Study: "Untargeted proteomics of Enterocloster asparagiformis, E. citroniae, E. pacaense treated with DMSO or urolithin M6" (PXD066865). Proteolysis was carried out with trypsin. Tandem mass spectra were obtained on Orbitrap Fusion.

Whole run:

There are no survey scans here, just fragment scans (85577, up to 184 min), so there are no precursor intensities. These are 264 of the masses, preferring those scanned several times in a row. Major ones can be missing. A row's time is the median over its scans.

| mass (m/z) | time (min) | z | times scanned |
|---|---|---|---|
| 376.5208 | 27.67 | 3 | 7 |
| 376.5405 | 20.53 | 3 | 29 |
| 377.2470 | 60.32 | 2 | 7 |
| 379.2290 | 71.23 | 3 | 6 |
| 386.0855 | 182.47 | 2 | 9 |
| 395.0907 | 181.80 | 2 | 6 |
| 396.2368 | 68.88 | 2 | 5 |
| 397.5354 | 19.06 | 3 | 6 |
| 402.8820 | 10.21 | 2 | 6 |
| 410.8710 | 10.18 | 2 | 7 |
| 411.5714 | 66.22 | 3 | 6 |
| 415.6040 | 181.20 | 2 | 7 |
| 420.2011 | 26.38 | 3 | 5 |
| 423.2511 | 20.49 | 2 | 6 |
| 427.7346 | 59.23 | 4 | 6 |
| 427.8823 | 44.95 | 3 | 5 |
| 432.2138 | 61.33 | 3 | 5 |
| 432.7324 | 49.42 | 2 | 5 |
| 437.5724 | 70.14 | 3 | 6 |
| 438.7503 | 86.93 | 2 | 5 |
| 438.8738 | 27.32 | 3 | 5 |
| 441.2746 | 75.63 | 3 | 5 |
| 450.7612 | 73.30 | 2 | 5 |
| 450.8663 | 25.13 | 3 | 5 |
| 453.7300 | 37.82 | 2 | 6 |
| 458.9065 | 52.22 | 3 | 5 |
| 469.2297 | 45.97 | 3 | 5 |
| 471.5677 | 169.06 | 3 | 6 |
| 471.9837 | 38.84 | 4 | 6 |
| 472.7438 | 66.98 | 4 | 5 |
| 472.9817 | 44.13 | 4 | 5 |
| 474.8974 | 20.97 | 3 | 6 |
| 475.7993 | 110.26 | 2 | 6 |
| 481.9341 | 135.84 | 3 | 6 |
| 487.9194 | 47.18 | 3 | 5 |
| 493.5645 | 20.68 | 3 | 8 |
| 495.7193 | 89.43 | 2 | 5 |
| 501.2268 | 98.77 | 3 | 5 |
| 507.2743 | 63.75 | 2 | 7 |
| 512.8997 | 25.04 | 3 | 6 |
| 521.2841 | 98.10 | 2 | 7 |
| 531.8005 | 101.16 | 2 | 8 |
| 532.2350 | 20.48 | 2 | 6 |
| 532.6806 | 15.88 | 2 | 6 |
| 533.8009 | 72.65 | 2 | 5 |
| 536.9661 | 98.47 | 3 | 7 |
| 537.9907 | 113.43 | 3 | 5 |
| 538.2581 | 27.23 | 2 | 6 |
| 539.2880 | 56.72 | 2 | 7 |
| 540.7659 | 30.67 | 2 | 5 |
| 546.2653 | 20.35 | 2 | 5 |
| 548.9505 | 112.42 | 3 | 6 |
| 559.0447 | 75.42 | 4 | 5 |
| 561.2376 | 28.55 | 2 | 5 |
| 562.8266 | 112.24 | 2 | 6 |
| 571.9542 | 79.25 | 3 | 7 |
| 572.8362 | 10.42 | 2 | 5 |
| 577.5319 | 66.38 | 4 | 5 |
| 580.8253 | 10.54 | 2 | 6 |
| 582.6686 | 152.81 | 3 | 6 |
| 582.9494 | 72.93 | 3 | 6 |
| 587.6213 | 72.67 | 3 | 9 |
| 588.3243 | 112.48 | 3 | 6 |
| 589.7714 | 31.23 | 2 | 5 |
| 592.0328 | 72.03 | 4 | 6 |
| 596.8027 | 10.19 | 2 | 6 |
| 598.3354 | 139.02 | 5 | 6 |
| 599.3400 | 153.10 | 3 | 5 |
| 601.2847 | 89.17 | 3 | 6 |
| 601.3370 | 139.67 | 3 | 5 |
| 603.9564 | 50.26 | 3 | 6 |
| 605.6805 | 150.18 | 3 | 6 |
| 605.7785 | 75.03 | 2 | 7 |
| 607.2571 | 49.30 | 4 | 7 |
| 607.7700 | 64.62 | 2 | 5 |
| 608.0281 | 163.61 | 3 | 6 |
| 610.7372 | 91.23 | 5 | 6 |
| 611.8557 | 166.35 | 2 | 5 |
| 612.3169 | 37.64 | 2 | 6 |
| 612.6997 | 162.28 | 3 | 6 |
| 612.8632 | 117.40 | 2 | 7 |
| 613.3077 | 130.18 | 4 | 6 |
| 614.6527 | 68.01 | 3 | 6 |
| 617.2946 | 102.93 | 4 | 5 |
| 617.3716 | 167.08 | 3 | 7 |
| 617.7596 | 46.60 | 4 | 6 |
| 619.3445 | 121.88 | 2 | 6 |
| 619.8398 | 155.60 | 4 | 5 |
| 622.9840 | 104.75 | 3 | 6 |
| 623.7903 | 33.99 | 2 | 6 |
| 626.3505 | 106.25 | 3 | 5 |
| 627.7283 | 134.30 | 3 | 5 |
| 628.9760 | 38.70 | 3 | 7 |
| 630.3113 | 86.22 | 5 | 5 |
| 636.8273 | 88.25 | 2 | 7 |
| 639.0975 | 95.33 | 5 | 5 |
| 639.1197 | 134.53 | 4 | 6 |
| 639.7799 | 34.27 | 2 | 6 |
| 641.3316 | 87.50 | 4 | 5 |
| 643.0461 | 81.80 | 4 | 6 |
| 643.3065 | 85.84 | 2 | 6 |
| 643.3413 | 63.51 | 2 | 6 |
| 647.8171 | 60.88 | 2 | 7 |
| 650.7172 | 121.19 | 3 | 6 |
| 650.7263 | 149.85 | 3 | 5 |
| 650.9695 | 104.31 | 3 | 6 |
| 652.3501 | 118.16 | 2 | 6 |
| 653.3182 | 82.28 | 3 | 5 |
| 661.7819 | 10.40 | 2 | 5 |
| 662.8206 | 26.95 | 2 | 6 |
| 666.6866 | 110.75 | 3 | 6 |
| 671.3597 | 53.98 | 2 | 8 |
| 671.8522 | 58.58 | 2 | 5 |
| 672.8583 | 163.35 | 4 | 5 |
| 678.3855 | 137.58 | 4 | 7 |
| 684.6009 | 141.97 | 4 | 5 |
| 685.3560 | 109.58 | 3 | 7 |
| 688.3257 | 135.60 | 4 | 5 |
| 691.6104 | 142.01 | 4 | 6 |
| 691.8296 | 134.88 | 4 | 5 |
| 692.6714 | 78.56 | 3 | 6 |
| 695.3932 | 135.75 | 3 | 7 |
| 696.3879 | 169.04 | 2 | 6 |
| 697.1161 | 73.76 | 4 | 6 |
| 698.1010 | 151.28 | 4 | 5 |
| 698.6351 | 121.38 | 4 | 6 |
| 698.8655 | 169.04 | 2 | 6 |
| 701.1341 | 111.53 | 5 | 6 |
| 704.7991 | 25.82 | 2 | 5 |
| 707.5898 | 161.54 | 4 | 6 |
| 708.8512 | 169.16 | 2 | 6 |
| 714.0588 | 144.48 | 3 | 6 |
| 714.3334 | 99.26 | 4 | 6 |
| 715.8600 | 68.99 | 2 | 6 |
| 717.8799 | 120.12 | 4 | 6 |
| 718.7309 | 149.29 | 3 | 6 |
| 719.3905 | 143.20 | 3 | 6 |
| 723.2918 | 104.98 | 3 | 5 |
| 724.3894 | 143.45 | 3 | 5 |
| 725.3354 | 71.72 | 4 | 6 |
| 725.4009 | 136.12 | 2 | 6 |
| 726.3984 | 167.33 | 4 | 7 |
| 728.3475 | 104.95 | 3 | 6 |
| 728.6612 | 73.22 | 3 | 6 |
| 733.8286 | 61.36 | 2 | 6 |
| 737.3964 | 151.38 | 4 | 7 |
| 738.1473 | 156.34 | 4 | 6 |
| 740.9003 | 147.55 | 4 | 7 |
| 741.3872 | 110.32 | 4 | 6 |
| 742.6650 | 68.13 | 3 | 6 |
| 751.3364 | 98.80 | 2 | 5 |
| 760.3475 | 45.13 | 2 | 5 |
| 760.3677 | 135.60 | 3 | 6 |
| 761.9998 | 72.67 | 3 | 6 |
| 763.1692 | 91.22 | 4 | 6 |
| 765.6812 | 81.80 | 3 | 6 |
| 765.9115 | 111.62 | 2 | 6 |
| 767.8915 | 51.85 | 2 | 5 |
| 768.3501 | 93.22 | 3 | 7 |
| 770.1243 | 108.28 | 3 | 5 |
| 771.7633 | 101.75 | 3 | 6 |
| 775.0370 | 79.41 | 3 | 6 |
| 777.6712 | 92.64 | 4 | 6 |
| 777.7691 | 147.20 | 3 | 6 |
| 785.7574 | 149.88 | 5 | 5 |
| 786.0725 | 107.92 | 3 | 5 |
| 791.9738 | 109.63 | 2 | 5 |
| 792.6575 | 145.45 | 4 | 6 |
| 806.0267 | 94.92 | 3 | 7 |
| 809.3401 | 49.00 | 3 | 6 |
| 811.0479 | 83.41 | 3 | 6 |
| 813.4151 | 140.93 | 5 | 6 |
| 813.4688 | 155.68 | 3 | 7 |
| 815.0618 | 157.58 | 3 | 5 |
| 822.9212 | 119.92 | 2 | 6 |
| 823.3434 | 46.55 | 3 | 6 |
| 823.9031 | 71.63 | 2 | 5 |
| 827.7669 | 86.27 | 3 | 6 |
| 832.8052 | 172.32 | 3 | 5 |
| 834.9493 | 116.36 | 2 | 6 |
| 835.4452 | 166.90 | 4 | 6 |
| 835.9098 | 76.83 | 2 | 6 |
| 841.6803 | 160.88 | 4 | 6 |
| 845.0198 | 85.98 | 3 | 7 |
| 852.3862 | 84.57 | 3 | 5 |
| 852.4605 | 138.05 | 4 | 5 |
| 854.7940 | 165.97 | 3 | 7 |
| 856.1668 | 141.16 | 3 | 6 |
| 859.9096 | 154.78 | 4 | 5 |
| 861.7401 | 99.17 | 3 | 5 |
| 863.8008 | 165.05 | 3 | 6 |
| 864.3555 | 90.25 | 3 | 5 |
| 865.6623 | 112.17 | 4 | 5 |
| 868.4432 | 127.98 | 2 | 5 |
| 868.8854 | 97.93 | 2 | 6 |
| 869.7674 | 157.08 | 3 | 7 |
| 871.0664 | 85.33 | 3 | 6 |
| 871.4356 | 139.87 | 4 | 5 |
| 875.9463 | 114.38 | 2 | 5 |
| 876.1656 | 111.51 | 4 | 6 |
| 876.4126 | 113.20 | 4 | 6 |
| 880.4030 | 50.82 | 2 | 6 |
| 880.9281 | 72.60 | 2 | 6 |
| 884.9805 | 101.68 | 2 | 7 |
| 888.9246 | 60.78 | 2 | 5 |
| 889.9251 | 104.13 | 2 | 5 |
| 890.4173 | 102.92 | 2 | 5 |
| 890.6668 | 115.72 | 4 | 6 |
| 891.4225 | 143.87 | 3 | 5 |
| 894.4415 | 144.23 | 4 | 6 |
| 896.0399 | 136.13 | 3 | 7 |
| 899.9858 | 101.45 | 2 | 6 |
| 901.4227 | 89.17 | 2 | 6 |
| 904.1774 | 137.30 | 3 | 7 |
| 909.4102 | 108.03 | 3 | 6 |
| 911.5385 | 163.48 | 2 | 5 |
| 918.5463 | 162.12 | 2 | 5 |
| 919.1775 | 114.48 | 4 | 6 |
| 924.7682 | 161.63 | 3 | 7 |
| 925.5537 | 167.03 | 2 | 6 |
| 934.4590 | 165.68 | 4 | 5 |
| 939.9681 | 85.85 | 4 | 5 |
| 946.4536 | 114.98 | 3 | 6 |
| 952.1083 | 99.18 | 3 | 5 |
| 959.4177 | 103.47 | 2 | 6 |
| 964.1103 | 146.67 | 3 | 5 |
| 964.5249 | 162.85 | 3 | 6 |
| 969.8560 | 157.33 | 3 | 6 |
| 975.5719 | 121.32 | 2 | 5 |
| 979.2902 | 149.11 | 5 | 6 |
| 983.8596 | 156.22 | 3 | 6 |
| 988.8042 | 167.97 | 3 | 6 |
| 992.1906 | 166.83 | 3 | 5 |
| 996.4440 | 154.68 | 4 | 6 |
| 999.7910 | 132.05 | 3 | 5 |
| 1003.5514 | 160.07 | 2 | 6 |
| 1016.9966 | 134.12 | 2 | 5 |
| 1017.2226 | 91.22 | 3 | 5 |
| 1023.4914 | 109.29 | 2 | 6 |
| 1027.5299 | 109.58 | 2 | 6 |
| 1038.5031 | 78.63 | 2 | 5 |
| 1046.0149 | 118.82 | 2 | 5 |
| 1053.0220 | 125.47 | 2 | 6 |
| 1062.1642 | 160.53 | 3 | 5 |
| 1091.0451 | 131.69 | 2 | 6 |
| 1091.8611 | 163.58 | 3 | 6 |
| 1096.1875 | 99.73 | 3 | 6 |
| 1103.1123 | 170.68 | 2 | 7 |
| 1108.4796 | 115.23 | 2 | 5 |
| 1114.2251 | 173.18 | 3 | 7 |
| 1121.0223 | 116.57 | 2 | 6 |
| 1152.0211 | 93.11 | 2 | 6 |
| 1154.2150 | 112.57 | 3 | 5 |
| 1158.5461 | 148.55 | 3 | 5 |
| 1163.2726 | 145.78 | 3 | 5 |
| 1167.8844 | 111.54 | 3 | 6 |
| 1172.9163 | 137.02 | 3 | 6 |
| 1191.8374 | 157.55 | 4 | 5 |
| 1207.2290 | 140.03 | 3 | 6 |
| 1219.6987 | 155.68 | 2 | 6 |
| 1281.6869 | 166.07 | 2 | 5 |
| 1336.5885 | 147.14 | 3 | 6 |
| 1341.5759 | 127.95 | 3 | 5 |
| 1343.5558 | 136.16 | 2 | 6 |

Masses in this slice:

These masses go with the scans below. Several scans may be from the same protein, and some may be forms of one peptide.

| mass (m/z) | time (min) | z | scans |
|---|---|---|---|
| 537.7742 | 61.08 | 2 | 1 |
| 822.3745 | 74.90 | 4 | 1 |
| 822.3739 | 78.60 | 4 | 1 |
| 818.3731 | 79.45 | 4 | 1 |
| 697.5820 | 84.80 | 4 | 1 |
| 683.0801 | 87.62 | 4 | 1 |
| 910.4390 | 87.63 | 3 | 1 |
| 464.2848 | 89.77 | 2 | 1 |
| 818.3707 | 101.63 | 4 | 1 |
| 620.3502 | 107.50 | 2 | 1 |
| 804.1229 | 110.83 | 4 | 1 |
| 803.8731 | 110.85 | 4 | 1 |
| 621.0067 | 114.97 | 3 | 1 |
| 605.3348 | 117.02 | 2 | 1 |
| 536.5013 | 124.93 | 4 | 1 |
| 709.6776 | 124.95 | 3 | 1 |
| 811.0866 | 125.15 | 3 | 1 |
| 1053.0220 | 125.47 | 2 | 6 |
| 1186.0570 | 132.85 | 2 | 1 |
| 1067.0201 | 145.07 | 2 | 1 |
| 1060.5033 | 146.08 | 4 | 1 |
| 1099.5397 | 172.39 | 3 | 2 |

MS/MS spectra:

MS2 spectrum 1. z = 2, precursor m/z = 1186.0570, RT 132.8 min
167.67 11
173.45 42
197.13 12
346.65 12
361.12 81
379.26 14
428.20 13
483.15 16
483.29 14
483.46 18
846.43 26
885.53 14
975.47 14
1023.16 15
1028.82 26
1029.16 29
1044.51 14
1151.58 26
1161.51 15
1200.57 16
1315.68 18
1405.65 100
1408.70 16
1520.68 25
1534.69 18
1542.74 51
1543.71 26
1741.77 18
Fragment annotation:
ion	m/z
y8	846.43
y9	975.47
y13	1405.65
y14	1520.68
Putative peptide: IALEGFGYDPEGFETAEEGLAR
Conf.: 0.60
Not ruled out: none found
From: Stage 0 sporulation protein A homolog (ABID13_005239, A0ABV2G5R0, Enterocloster citroniae), if the peptide is right

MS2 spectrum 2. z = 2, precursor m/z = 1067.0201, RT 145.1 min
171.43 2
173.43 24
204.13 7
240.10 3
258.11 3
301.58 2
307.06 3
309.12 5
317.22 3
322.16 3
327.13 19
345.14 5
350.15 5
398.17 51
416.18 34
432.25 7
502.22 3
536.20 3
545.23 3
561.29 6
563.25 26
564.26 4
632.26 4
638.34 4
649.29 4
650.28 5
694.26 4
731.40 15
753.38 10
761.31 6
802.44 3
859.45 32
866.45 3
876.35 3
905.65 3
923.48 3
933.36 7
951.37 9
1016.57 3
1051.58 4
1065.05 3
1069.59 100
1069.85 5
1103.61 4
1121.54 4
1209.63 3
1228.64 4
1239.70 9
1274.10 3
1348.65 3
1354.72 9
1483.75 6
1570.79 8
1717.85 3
Fragment annotation:
ion	m/z
y2	204.13
b2-H2O	240.10
b2	258.11
y3	317.22
b3-H2O	327.13
b3	345.14
b4-H2O	398.17
b4	416.18
y4	432.25
b5-H2O	545.23
y5	561.29
b5	563.25
b6-H2O	632.26
b6	650.28
y7	731.40
b7-H2O	761.31
y8	802.44
y9	859.45
b8-H2O	876.35
b9-H2O	933.36
b9	951.37
y11-H2O	1051.58
y11	1069.59
y13	1239.70
y14	1354.72
y15	1483.75
y16	1570.79
y17	1717.85
Putative peptide: [Formyl]-TQSAFSEDGLPIGAGLEDLGK
Conf.: 0.90
Not ruled out: none found
From: NIF system FeS cluster assembly NifU N-terminal domain-containing protein (CLOSTASPAR_01820, C0CXU5, [Clostridium] asparagiforme)

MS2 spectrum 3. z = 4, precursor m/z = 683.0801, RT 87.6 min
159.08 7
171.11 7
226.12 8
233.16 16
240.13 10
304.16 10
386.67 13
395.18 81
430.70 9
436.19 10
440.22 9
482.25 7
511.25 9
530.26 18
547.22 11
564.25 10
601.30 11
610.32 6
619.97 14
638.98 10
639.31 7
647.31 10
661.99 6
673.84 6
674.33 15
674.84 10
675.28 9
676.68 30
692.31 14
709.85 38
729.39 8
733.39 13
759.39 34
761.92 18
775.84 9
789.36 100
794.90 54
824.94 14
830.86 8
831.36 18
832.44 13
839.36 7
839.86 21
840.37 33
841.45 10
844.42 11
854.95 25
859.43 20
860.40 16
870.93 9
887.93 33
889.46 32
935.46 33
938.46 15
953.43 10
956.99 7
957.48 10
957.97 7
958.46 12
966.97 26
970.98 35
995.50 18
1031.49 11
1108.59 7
Fragment annotation:
ion	m/z
y7-NH3(2+)	386.67
y7(2+)	395.18
y8(2+)	430.70
y4	436.19
y5-NH3	547.22
y5	564.25
y6-NH3	675.28
y6	692.31
b15(2+)	761.92
y7	789.36
b16(2+)	854.95
y8	860.40
b17(2+)	935.46
b18(2+)	970.98
Putative peptide: SKEIKDISGLTHGVGWC[+58.0055]APQQGAC[+58.0055]K
Conf.: 0.90
Not ruled out: none found
From: NIF system FeS cluster assembly NifU N-terminal domain-containing protein (CLOSTASPAR_01820, C0CXU5, [Clostridium] asparagiforme)
Probable co-eluting peptide: LGTGEAVAFENIDKAPEER (3+, m/z 682.68): b2 171.11, y2 304.16, y4 530.26, y5 601.30, y6 729.39, y7 844.42

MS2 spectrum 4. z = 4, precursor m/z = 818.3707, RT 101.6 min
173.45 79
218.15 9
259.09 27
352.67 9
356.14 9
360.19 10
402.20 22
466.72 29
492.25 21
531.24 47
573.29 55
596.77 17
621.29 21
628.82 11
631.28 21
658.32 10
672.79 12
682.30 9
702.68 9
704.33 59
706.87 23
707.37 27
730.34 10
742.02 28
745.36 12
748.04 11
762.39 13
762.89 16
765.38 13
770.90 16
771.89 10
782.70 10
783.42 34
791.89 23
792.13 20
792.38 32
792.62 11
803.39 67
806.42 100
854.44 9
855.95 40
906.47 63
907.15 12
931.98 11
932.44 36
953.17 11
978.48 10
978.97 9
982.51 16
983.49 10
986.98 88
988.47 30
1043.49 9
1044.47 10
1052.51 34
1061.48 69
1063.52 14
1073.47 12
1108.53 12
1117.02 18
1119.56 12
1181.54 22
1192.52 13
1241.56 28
Fragment annotation:
ion	m/z
y2	218.15
int. PEE	356.14
b3-CH4SO	402.20
int. IYSQ	492.25
y5	573.29
y12(2+)	628.82
y19(3+)	658.32
y14(2+)	706.87
y14(2+)+i	707.37
y15-NH3(2+)	762.39
y15-NH3(2+)+i	762.89
y15(2+)	770.90
y7	783.42
y16(2+)	806.42
y17(2+)	855.95
y18(2+)	906.47
y10	982.51
y19(2+)	986.98
y20-H2O(2+)	1043.49
y20(2+)	1052.51
y21(2+)	1117.02
y22(2+)	1181.54
Putative peptide: [+42.0106]-M[+15.9949]IYSQEVEEMC[+58.0055]TVAQGVHHGAAPIPEEAK
Conf.: 0.90
Not ruled out: none found
From: NIF system FeS cluster assembly NifU N-terminal domain-containing protein (CLOSTASPAR_01820, C0CXU5, [Clostridium] asparagiforme)

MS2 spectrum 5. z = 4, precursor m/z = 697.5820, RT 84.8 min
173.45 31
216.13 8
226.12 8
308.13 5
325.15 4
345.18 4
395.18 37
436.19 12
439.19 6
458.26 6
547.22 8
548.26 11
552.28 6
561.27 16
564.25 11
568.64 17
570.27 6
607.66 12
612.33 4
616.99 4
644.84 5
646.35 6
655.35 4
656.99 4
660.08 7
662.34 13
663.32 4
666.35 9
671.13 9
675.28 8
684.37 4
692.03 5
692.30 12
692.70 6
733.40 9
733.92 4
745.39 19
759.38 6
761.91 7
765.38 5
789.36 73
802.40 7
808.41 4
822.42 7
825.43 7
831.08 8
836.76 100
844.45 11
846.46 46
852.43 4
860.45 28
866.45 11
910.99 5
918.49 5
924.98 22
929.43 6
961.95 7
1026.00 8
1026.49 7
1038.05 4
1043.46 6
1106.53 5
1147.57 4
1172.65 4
Fragment annotation: nothing assigned
Putative peptide: no peptide assigned

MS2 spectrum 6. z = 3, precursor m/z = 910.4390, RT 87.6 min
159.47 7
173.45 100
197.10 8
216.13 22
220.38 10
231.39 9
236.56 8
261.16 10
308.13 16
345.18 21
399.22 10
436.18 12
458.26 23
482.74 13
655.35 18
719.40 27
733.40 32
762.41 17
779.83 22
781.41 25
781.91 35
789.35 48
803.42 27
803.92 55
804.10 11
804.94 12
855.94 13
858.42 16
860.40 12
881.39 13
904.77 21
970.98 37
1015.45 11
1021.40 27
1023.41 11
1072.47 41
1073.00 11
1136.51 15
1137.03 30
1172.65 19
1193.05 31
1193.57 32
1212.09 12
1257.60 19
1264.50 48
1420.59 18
Same neutral mass as scan 3, at another charge and at about the same time. Recurring here: scan 3's b18(2+), y4, y7 and y8.
Fragment annotation:
ion	m/z
b2	216.13
y2	308.13
b3	345.18
b7-NH3(2+)	399.22
y4	436.18
b4	458.26
b12(2+)	655.35
b14(2+)	733.40
y7	789.35
y8	860.40
p-NH3(3+)	904.77
b18(2+)	970.98
y9	1021.40
y20(2+)	1072.47
y21(2+)	1136.51
b11	1172.65
y22(2+)	1193.05
y23(2+)	1257.60
y11	1264.50
y13	1420.59
Putative peptide: SKEIKDISGLTHGVGWC[+58.0055]APQQGAC[+58.0055]K
Conf.: 0.90
Not ruled out: none found
From: NIF system FeS cluster assembly NifU N-terminal domain-containing protein (CLOSTASPAR_01820, C0CXU5, [Clostridium] asparagiforme)

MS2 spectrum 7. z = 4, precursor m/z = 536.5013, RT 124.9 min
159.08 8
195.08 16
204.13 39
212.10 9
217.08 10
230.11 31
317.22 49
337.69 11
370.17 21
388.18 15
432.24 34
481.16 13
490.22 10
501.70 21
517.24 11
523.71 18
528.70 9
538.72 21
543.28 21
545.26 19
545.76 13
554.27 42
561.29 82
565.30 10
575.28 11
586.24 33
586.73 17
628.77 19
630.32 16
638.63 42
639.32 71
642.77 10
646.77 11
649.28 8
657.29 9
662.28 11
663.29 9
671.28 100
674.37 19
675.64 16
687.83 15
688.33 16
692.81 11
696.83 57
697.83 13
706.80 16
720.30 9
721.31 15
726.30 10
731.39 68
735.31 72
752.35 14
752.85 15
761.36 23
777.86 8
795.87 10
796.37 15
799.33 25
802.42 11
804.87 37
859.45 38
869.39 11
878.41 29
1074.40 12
Compared with scan 2, the neutral mass is about 9.95 Da heavier. The peaks in common include scan 2's y2, y3, y4, y5, y7, y8 and y9.
Fragment annotation:
ion	m/z
int. SA	159.08
y2	204.13
b2-H2O	212.10
int. SE	217.08
b2	230.11
y3	317.22
y6(2+)	337.69
b4-H2O	370.17
b4	388.18
y4	432.24
b5-H2O	517.24
y5-H2O	543.28
y5	561.29
y6	674.37
y14-H2O(2+)	687.83
y14-NH3(2+)	688.33
y14(2+)	696.83
y7	731.39
y15-H2O(2+)	752.35
y15-H2O(2+)+i	752.85
y15(2+)	761.36
y16-H2O(2+)	795.87
y16-H2O(2+)+i	796.37
y8	802.42
y16(2+)	804.87
y9	859.45
y17-H2O(2+)	869.39
y17(2+)	878.41
b10	1074.40
Putative peptide: TQSAFSEDGLPIGAGLEDLGK + a calcium ion in place of two protons (+37.947 Da) (site open)
Conf.: 0.90
Not ruled out: none found
From: NIF system FeS cluster assembly NifU N-terminal domain-containing protein (CLOSTASPAR_01820, C0CXU5, [Clostridium] asparagiforme)

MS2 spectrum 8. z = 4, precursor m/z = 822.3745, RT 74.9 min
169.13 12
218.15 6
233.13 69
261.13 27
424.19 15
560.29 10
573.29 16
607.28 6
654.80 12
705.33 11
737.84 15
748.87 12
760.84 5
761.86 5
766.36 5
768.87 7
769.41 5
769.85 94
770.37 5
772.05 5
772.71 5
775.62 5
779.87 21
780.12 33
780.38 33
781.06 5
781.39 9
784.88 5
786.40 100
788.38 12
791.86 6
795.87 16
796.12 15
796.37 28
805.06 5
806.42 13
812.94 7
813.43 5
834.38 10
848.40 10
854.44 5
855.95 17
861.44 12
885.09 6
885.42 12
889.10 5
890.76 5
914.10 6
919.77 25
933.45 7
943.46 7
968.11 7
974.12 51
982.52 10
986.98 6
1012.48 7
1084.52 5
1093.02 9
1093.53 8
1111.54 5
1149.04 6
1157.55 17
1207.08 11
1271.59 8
Against scan 4, the neutral mass is about 16.02 Da heavier. Recurring here: scan 4's y2, y5, y10, y16(2+), y17(2+) and y19(2+).
Fragment annotation:
ion	m/z
y2	218.15
y11(2+)	560.29
y5	573.29
y16(2+)	806.42
y17(2+)	855.95
y10	982.52
y19(2+)	986.98
Putative peptide: [+42.0106]-M[+15.9949]IYSQEVEEM[+15.9949]C[+58.0055]TVAQGVHHGAAPIPEEAK
Conf.: 0.90
Not ruled out: none found
From: NIF system FeS cluster assembly NifU N-terminal domain-containing protein (CLOSTASPAR_01820, C0CXU5, [Clostridium] asparagiforme)

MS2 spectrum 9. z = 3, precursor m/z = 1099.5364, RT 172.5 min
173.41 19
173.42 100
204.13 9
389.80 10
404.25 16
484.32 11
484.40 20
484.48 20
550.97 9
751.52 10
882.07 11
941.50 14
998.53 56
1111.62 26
Fragment annotation:
ion	m/z
y2	204.13
y4	404.25
y8	941.50
y9	998.53
y10	1111.62
Putative peptide: YLEM[Oxidation]AEGYVTGIALDADDEIIGYQFVSLGK
Conf.: 0.60
Not ruled out: none found
From: NIF system FeS cluster assembly NifU N-terminal domain-containing protein (CLOSTASPAR_01820, C0CXU5, [Clostridium] asparagiforme), if the peptide is right

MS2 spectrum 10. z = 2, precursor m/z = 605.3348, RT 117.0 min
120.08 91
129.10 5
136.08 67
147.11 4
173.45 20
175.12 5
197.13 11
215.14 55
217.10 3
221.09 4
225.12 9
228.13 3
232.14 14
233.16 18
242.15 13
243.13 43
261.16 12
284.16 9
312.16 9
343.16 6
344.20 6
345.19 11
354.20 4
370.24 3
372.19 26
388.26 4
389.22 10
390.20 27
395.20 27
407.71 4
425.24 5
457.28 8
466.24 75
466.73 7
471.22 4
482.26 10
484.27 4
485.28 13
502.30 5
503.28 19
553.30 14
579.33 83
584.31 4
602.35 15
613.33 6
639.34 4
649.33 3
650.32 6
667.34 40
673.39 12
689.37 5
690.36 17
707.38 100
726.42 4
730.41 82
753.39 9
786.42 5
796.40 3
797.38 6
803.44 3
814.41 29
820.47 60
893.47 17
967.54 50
Fragment annotation:
ion	m/z
F immonium	120.08
Y immonium	136.08
y1	175.12
a2	215.14
int. YG	221.09
b2-H2O	225.12
y2	232.14
int. LF-CO	233.16
int. LQ	242.15
b2	243.13
int. LF	261.16
y6(2+)	354.20
b3-H2O	372.19
int. FLQ	389.22
b3	390.20
y3	395.20
y4	466.24
y8(2+)	484.27
b4-H2O	485.28
int. LFLQ	502.30
b4	503.28
y5	579.33
b5-H2O	613.33
y6-NH3	690.36
y6	707.38
b6-H2O	726.42
y7-NH3	803.44
y7	820.47
y8	967.54
Putative peptide: ELFLQIAYGR
Conf.: 0.99
Not ruled out: none found
From: NIF system FeS cluster assembly NifU N-terminal domain-containing protein (CLOSTASPAR_01820, C0CXU5, [Clostridium] asparagiforme)

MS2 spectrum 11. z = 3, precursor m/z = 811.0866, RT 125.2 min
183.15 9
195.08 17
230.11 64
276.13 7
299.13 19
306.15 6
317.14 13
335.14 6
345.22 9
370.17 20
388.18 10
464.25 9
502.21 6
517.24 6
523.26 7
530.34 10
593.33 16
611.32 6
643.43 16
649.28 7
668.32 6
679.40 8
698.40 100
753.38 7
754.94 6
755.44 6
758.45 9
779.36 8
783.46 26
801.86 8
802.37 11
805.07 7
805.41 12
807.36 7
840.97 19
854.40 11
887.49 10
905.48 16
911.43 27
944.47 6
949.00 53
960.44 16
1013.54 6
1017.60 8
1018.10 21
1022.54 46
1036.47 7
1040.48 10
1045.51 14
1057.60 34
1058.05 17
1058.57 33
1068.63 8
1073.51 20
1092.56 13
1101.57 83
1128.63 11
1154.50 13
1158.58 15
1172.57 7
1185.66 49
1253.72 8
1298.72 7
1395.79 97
Compared with scan 7, the neutral mass is about 288.26 Da heavier. Recurring here: scan 7's b2 and b4. Moved by the same mass, divided by the ion's charge: that scan's y14(2+) to 840.97 (y17(2+) here), y15(2+) to 905.48 (y18(2+) here), y16(2+) to 949.00 (y19(2+) here), y17(2+) to 1022.54 (y20(2+) here).
Fragment annotation:
ion	m/z
b2	230.11
b3-H2O	299.13
int. SAF	306.15
b3	317.14
y3	345.22
b4-H2O	370.17
b4	388.18
b5-H2O	517.24
y5	530.34
y12(2+)	593.33
y6	643.43
y14(2+)	698.40
y15(2+)	754.94
y15(2+)+i	755.44
y7	758.45
y16(2+)	783.46
p-H2O(3+)	805.07
p-NH3(3+)	805.41
y17(2+)	840.97
y8	887.49
y18(2+)	905.48
y19(2+)	949.00
y20-H2O(2+)	1013.54
y20(2+)	1022.54
b10	1036.47
y10	1057.60
y21(2+)	1058.05
y22-H2O(2+)	1092.56
y22(2+)	1101.57
y11	1128.63
y12	1185.66
y14	1395.79
Putative peptide: TQSAFSEDGLPIGAGLEDLGKGLR
Conf.: 0.99
Not ruled out: none found
From: NIF system FeS cluster assembly NifU N-terminal domain-containing protein (CLOSTASPAR_01820, C0CXU5, [Clostridium] asparagiforme)

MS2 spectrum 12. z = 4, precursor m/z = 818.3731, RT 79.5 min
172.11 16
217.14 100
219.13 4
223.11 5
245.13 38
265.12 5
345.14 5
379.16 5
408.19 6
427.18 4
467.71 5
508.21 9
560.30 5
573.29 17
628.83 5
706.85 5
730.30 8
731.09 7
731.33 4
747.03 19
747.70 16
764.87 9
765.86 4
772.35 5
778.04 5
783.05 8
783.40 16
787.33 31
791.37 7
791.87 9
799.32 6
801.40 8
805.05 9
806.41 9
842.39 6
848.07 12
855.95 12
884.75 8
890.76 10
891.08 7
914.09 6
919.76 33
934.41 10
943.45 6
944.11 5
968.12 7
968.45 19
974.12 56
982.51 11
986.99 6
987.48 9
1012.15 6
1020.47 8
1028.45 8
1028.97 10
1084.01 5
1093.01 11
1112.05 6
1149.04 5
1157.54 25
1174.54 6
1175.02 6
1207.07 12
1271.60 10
The same precursor as scan 4, but 22 min earlier. A modification may sit on another residue here, which would move the fragments between the two sites. Shared peaks include scan 4's y5, y10, y12(2+), y16(2+), y17(2+) and y19(2+).
Fragment annotation:
ion	m/z
y11(2+)	560.30
y5	573.29
y12(2+)	628.83
y16(2+)	806.41
y17(2+)	855.95
y10	982.51
y19(2+)	986.99
y19(2+)+i	987.48
Putative peptide: [+42.0106]-MIYSQEVEEM[+15.9949]C[+58.0055]TVAQGVHHGAAPIPEEAK
Conf.: 0.60
Not ruled out: [+42.0106]-M[+15.9949]IYSQEVEEMC[+58.0055]TVAQGVHHGAAPIPEEAK, probability 0.30
These differ only in where the modification sits.
From: NIF system FeS cluster assembly NifU N-terminal domain-containing protein (CLOSTASPAR_01820, C0CXU5, [Clostridium] asparagiforme)

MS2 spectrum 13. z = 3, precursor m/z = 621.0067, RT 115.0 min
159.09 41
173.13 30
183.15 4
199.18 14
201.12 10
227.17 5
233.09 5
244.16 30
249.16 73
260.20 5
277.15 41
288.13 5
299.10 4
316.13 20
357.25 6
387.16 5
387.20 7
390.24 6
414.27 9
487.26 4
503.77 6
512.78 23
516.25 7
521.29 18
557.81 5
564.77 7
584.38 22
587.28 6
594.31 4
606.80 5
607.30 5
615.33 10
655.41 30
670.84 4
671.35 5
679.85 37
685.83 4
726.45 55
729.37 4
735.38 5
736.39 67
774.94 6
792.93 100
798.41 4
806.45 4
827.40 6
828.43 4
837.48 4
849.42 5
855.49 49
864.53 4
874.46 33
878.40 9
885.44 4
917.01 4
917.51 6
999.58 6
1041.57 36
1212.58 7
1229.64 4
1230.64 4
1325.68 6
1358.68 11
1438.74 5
Fragment annotation:
ion	m/z
int. II-CO	199.18
int. II	227.17
y4(2+)	244.16
a2	249.16
y2	260.20
b2	277.15
b3	390.24
y9(2+)	557.81
y10(2+)	615.33
y11-H2O(2+)	670.84
y11-NH3(2+)	671.35
y11(2+)	679.85
b6-H2O	729.37
y12(2+)	736.39
y13(2+)	792.93
y14(2+)	874.46
y8	999.58
y10	1229.64
y10+i	1230.64
y11	1358.68
Putative peptide: IYIIEDDENIRNLLK
Conf.: 0.99
Not ruled out: none found
From: Stage 0 sporulation protein A homolog (ABID13_005239, A0ABV2G5R0, Enterocloster citroniae)

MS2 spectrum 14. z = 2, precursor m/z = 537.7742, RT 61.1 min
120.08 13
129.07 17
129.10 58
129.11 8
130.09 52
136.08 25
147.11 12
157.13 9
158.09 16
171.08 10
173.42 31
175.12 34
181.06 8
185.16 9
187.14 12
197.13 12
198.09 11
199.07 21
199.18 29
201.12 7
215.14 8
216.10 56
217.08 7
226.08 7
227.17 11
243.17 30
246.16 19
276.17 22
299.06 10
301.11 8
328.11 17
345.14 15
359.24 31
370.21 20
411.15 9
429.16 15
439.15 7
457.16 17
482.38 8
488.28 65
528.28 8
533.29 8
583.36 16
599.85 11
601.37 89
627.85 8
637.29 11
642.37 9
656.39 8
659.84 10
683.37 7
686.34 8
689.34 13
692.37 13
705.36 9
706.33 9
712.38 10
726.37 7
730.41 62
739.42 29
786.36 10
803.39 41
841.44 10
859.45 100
Fragment annotation:
ion	m/z
R immonium	129.11
y1-NH3	158.09
y1	175.12
b2-H2O	198.09
b2-NH3	199.07
b2	216.10
y2	246.16
b3-NH3	328.11
b3	345.14
y3	359.24
b4-NH3	457.16
y4	488.28
y5-H2O	583.36
y5	601.37
y6	730.41
y7-H2O	841.44
y7	859.45
Putative peptide: TNEELEIAR
Conf.: 0.99
Not ruled out: none found
From: Acetate kinase (ackA, A0AA41FBI4, Enterocloster citroniae)

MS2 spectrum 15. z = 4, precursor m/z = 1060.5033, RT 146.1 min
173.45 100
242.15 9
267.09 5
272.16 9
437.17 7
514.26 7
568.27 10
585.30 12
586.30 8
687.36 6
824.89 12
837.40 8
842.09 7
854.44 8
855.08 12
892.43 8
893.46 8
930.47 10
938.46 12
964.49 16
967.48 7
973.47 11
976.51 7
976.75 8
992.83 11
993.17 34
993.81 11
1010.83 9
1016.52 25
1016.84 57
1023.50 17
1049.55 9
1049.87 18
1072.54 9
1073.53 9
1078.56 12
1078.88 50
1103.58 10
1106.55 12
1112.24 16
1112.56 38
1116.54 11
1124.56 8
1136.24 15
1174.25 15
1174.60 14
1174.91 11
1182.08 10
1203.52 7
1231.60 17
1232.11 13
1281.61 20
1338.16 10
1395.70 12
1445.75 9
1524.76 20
Fragment annotation: nothing assigned
Putative peptide: no confident match

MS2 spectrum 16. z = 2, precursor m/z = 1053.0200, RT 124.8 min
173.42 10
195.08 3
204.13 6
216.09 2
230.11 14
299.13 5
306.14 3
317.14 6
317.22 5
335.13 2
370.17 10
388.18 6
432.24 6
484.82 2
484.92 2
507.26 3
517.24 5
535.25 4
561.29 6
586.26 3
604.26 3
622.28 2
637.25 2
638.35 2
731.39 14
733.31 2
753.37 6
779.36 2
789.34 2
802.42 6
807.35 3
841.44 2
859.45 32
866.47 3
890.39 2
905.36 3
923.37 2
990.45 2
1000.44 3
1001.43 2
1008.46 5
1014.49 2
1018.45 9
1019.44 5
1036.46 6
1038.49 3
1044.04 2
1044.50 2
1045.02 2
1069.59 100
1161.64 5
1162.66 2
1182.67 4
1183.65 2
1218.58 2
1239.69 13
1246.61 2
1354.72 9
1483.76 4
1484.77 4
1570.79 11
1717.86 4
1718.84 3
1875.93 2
Compared with scan 2, the neutral mass is about 28.00 Da lighter. Recurring here: scan 2's y8, y9, y11, y13, y14, y15, y16 and y17. Moved by the same mass: scan 2's b2 to 230.11, b3 to 317.14, b4 to 388.18, b5 to 535.25, b6 to 622.28.
Fragment annotation:
ion	m/z
y2	204.13
b2	230.11
b3-H2O	299.13
int. SAF	306.14
b3	317.14
y3	317.22
b4-H2O	370.17
b4	388.18
y4	432.24
a5	507.26
b5-H2O	517.24
b5	535.25
y5	561.29
b6	622.28
y7	731.39
b7-H2O	733.31
y8	802.42
y9-H2O	841.44
y9	859.45
b9-H2O	905.36
b9	923.37
a10	1008.46
b10-H2O	1018.45
b10	1036.46
p-NH3(2+)	1044.50
y11	1069.59
y12	1182.67
y13	1239.69
y14	1354.72
y15	1483.76
y15+i	1484.77
y16	1570.79
y17	1717.86
y19	1875.93
Putative peptide: TQSAFSEDGLPIGAGLEDLGK
Conf.: 0.99
Not ruled out: none found
From: NIF system FeS cluster assembly NifU N-terminal domain-containing protein (CLOSTASPAR_01820, C0CXU5, [Clostridium] asparagiforme)

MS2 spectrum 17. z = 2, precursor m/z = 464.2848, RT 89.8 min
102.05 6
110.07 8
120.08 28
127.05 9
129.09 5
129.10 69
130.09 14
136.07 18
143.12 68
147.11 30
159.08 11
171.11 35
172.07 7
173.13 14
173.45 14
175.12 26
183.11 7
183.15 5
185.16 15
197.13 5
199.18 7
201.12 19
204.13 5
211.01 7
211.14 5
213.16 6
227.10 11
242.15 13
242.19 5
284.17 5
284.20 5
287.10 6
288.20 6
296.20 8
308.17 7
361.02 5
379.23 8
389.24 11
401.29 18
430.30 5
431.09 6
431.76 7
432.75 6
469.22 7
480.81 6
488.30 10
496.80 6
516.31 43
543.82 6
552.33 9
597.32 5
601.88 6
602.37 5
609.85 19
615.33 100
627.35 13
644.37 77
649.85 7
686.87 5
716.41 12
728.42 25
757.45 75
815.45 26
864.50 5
Fragment annotation:
ion	m/z
a2	143.12
b2	171.11
y1	175.12
b3	284.20
y2	288.20
y6(2+)	379.23
y3	401.29
y4	516.31
y5-NH3	627.35
y5	644.37
y6	757.45
Putative peptide: AVIQDLIR
Conf.: 0.99
Not ruled out: none found
From: CoA-transferase family III protein (CLOSTASPAR_00837, C0CV36, [Clostridium] asparagiforme)

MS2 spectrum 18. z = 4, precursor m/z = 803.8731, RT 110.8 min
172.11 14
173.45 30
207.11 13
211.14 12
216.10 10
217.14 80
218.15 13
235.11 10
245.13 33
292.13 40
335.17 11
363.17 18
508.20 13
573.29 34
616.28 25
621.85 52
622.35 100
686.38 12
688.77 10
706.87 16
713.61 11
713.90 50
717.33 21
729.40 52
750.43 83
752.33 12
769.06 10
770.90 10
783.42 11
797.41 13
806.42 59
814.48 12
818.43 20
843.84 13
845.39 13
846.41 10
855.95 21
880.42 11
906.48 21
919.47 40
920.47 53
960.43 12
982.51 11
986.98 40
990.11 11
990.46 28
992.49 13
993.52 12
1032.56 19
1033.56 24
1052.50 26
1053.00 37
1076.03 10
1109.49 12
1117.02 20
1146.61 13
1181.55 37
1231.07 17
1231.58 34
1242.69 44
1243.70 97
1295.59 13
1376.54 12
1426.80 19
Relative to scan 4, the neutral mass is about 57.99 Da lighter. The peaks in common include scan 4's y15(2+), y16(2+), y17(2+), y18(2+), y19(2+), y20(2+), y21(2+) and y22(2+).
Fragment annotation:
ion	m/z
a2	217.14
y2	218.15
b2	245.13
y6-NH3(2+)	335.17
int. YSQE	508.20
y5	573.29
y6	686.38
y14(2+)	706.87
b6	752.33
y15(2+)	770.90
y7	783.42
y16-H2O(2+)	797.41
y16(2+)	806.42
y17(2+)	855.95
y18(2+)	906.48
y10	982.51
y19(2+)	986.98
y27(3+)	990.11
y20(2+)	1052.50
y20(2+)+i	1053.00
b9	1109.49
y21(2+)	1117.02
y22(2+)	1181.55
y23(2+)	1231.07
y23(2+)+i	1231.58
y24(2+)	1295.59
Putative peptide: MIYSQEVEEMC[+58.0055]TVAQGVHHGAAPIPEEAK
Conf.: 0.90
Not ruled out: none found
From: NIF system FeS cluster assembly NifU N-terminal domain-containing protein (CLOSTASPAR_01820, C0CXU5, [Clostridium] asparagiforme)

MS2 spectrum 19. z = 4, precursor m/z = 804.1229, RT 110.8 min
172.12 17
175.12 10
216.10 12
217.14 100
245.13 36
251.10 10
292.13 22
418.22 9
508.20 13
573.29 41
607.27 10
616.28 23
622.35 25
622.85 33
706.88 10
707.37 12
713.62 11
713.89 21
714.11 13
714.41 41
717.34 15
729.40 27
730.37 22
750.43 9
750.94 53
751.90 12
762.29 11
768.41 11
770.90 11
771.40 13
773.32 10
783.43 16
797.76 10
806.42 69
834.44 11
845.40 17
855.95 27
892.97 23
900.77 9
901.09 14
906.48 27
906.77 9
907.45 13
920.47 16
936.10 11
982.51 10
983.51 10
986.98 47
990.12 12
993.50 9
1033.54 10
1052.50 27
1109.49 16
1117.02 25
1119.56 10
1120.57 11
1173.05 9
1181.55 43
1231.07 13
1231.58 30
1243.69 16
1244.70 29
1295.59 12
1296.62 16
Fragment annotation:
ion	m/z
int. SQ	216.10
a2	217.14
b2	245.13
int. YS	251.10
int. YSQE	508.20
y5	573.29
y14(2+)	706.88
y14(2+)+i	707.37
y15(2+)	770.90
y15(2+)+i	771.40
y7	783.43
y16(2+)	806.42
y17(2+)	855.95
y18(2+)	906.48
y10	982.51
y10+i	983.51
y19(2+)	986.98
y27(3+)	990.12
y20(2+)	1052.50
b9	1109.49
y21(2+)	1117.02
y22(2+)	1181.55
y23(2+)	1231.07
y23(2+)+i	1231.58
y24(2+)	1295.59
Putative peptide: MIYSQEVEEMC[+58.0055]TVAQGVHHGAAPIPEEAK isolated at M+1
Conf.: 0.90
Not ruled out: none found
From: NIF system FeS cluster assembly NifU N-terminal domain-containing protein (CLOSTASPAR_01820, C0CXU5, [Clostridium] asparagiforme)

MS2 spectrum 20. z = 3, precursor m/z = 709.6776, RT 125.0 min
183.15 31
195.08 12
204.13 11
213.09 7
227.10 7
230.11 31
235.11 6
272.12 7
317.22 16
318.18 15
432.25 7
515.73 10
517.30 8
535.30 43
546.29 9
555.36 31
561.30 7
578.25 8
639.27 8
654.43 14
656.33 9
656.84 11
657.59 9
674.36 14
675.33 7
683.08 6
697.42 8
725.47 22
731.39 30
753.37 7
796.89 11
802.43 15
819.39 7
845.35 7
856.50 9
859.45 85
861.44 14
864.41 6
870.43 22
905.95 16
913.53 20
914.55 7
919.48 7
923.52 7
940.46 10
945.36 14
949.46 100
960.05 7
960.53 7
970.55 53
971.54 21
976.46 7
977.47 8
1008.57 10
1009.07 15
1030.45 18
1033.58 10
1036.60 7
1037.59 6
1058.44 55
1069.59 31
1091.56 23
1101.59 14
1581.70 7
Against scan 16, this peptide measures about 21.99 Da heavier. Shared peaks include scan 16's b2, y2, y3, y4, y7, y8, y9 and y11. Moved by the same mass: scan 16's b9 to 945.36, b10 to 1058.44.
Fragment annotation:
ion	m/z
y2	204.13
b2-NH3	213.09
b2	230.11
int. FS	235.11
y3	317.22
y4	432.25
y11(2+)	535.30
y7	731.39
y15(2+)	753.37
y16(2+)	796.89
y8	802.43
y9	859.45
y17(2+)	870.43
y18(2+)	905.95
y19-H2O(2+)	940.46
b9	945.36
y19(2+)	949.46
a10	1030.45
b10	1058.44
y11	1069.59
Putative peptide: TQSAFSEDGLPIGAGLEDLGK with a sodium ion in place of a proton (+21.982 Da) (unlocalised)
Conf.: 0.90
Not ruled out: none found
From: NIF system FeS cluster assembly NifU N-terminal domain-containing protein (CLOSTASPAR_01820, C0CXU5, [Clostridium] asparagiforme)

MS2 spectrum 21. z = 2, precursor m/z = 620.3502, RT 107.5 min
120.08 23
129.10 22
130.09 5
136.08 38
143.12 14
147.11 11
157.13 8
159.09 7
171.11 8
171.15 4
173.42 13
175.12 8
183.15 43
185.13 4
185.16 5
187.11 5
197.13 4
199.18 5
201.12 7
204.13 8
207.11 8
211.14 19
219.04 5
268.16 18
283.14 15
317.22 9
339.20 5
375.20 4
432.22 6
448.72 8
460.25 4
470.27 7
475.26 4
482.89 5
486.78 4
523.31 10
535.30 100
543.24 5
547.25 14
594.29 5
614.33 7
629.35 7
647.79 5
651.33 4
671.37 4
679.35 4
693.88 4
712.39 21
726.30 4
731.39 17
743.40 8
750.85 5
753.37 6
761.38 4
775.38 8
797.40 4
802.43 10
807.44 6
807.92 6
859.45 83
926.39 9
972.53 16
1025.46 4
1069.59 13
Compared with scan 16, the neutral mass is about 865.34 Da lighter. The peaks in common include that scan's y2, y3, y7, y8, y9 and y11.
Fragment annotation:
ion	m/z
y1-H2O	129.10
y1-NH3	130.09
a2	143.12
y1	147.11
b2	171.11
int. LP-CO	183.15
y2-NH3	187.11
y2	204.13
int. LP	211.14
b3	268.16
y3	317.22
int. PIGA	339.20
y10(2+)	486.78
y11(2+)	535.30
y7	731.39
y8	802.43
y9	859.45
y10	972.53
y11	1069.59
Putative peptide: GLPIGAGLEDLGK
Conf.: 0.99
Not ruled out: none found
From: NIF system FeS cluster assembly NifU N-terminal domain-containing protein (CLOSTASPAR_01820, C0CXU5, [Clostridium] asparagiforme)

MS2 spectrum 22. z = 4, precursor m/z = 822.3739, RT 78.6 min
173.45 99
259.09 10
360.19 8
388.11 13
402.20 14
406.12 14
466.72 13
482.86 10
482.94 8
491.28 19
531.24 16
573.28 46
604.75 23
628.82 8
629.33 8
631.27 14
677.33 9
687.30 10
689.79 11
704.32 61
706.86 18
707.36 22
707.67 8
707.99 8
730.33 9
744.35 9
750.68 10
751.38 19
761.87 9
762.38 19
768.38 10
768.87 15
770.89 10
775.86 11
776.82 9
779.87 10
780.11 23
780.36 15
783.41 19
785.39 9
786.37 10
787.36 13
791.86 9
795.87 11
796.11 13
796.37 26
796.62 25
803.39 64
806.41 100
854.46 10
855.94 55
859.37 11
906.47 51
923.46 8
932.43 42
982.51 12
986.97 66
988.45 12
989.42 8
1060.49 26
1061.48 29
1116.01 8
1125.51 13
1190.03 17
The same precursor as scan 8, but 4 min later. The peaks in common include that scan's y5, y10, y16(2+), y17(2+) and y19(2+).
Fragment annotation:
ion	m/z
int. EEM[+15.9949]-H2O	388.11
b3-CH4SO	402.20
int. EEM[+15.9949]	406.12
y5	573.28
y12(2+)	628.82
y14(2+)	706.86
y14(2+)+i	707.36
y15-NH3(2+)	762.38
y15(2+)	770.89
y7	783.41
y16(2+)	806.41
y8	854.46
y17(2+)	855.94
y18(2+)	906.47
y10	982.51
y19(2+)	986.97
y20(2+)	1060.49
y21-H2O(2+)	1116.01
Putative peptide: [+42.0106]-M[+15.9949]IYSQEVEEM[+15.9949]C[+58.0055]TVAQGVHHGAAPIPEEAK
Conf.: 0.90
Not ruled out: none found
From: NIF system FeS cluster assembly NifU N-terminal domain-containing protein (CLOSTASPAR_01820, C0CXU5, [Clostridium] asparagiforme)

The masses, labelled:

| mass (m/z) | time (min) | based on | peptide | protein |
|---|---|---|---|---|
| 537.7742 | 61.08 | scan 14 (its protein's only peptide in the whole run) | TNEELEIAR | ackA (rests on one peptide) |
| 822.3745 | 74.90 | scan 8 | [+42.0106]-M[+15.9949]IYSQEVEEM[+15.9949]C[+58.0055]TVAQGVHHGAAPIPEEAK | NIF system FeS cluster assembly NifU N-terminal domain-containing protein (C0CXU5) |
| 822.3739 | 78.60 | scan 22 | [+42.0106]-M[+15.9949]IYSQEVEEM[+15.9949]C[+58.0055]TVAQGVHHGAAPIPEEAK | NIF system FeS cluster assembly NifU N-terminal domain-containing protein (C0CXU5) |
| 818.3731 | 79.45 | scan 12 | [+42.0106]-MIYSQEVEEM[+15.9949]C[+58.0055]TVAQGVHHGAAPIPEEAK (site uncertain) | NIF system FeS cluster assembly NifU N-terminal domain-containing protein (C0CXU5) |
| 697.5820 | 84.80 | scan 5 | unlabelled | - |
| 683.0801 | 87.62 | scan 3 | SKEIKDISGLTHGVGWC[+58.0055]APQQGAC[+58.0055]K | NIF system FeS cluster assembly NifU N-terminal domain-containing protein (C0CXU5) |
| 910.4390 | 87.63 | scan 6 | SKEIKDISGLTHGVGWC[+58.0055]APQQGAC[+58.0055]K | NIF system FeS cluster assembly NifU N-terminal domain-containing protein (C0CXU5) |
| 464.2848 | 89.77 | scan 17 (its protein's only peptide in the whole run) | AVIQDLIR | CoA-transferase family III protein (C0CV36) (rests on one peptide) |
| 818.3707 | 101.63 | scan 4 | [+42.0106]-M[+15.9949]IYSQEVEEMC[+58.0055]TVAQGVHHGAAPIPEEAK | NIF system FeS cluster assembly NifU N-terminal domain-containing protein (C0CXU5) |
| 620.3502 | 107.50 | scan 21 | GLPIGAGLEDLGK | NIF system FeS cluster assembly NifU N-terminal domain-containing protein (C0CXU5) |
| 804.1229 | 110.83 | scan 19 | MIYSQEVEEMC[+58.0055]TVAQGVHHGAAPIPEEAK isolated at M+1 | NIF system FeS cluster assembly NifU N-terminal domain-containing protein (C0CXU5) |
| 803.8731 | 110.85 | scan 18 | MIYSQEVEEMC[+58.0055]TVAQGVHHGAAPIPEEAK | NIF system FeS cluster assembly NifU N-terminal domain-containing protein (C0CXU5) |
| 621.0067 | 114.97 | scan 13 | IYIIEDDENIRNLLK | Stage 0 sporulation protein A homolog (A0ABV2G5R0) |
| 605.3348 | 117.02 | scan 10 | ELFLQIAYGR | NIF system FeS cluster assembly NifU N-terminal domain-containing protein (C0CXU5) |
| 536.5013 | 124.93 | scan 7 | TQSAFSEDGLPIGAGLEDLGK with a calcium ion in place of two protons (+37.947 Da); the site is not settled | NIF system FeS cluster assembly NifU N-terminal domain-containing protein (C0CXU5) |
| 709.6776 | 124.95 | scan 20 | TQSAFSEDGLPIGAGLEDLGK + a sodium ion in place of a proton (+21.982 Da) (site open) | NIF system FeS cluster assembly NifU N-terminal domain-containing protein (C0CXU5) |
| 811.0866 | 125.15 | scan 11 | TQSAFSEDGLPIGAGLEDLGKGLR | NIF system FeS cluster assembly NifU N-terminal domain-containing protein (C0CXU5) |
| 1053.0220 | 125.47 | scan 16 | TQSAFSEDGLPIGAGLEDLGK | NIF system FeS cluster assembly NifU N-terminal domain-containing protein (C0CXU5) |
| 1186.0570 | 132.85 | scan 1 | IALEGFGYDPEGFETAEEGLAR (uncertain) | Stage 0 sporulation protein A homolog (A0ABV2G5R0), if the peptide is right |
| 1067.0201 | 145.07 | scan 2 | [Formyl]-TQSAFSEDGLPIGAGLEDLGK | NIF system FeS cluster assembly NifU N-terminal domain-containing protein (C0CXU5) |
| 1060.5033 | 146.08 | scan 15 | unlabelled | - |
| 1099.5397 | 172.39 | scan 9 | YLEM[Oxidation]AEGYVTGIALDADDEIIGYQFVSLGK (uncertain) | NIF system FeS cluster assembly NifU N-terminal domain-containing protein (C0CXU5), if the peptide is right |

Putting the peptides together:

- Scans 2, 3, 4, 6, 7, 8, 10, 11, 12, 16, 18, 19, 20, 21 and 22: 6 peptides of NIF system FeS cluster assembly NifU N-terminal domain-containing protein (CLOSTASPAR_01820, C0CXU5, [Clostridium] asparagiforme). These scans cover residues 1-29, 33-57 and 115-148 of its 230 residues. Scan 9 may belong here too.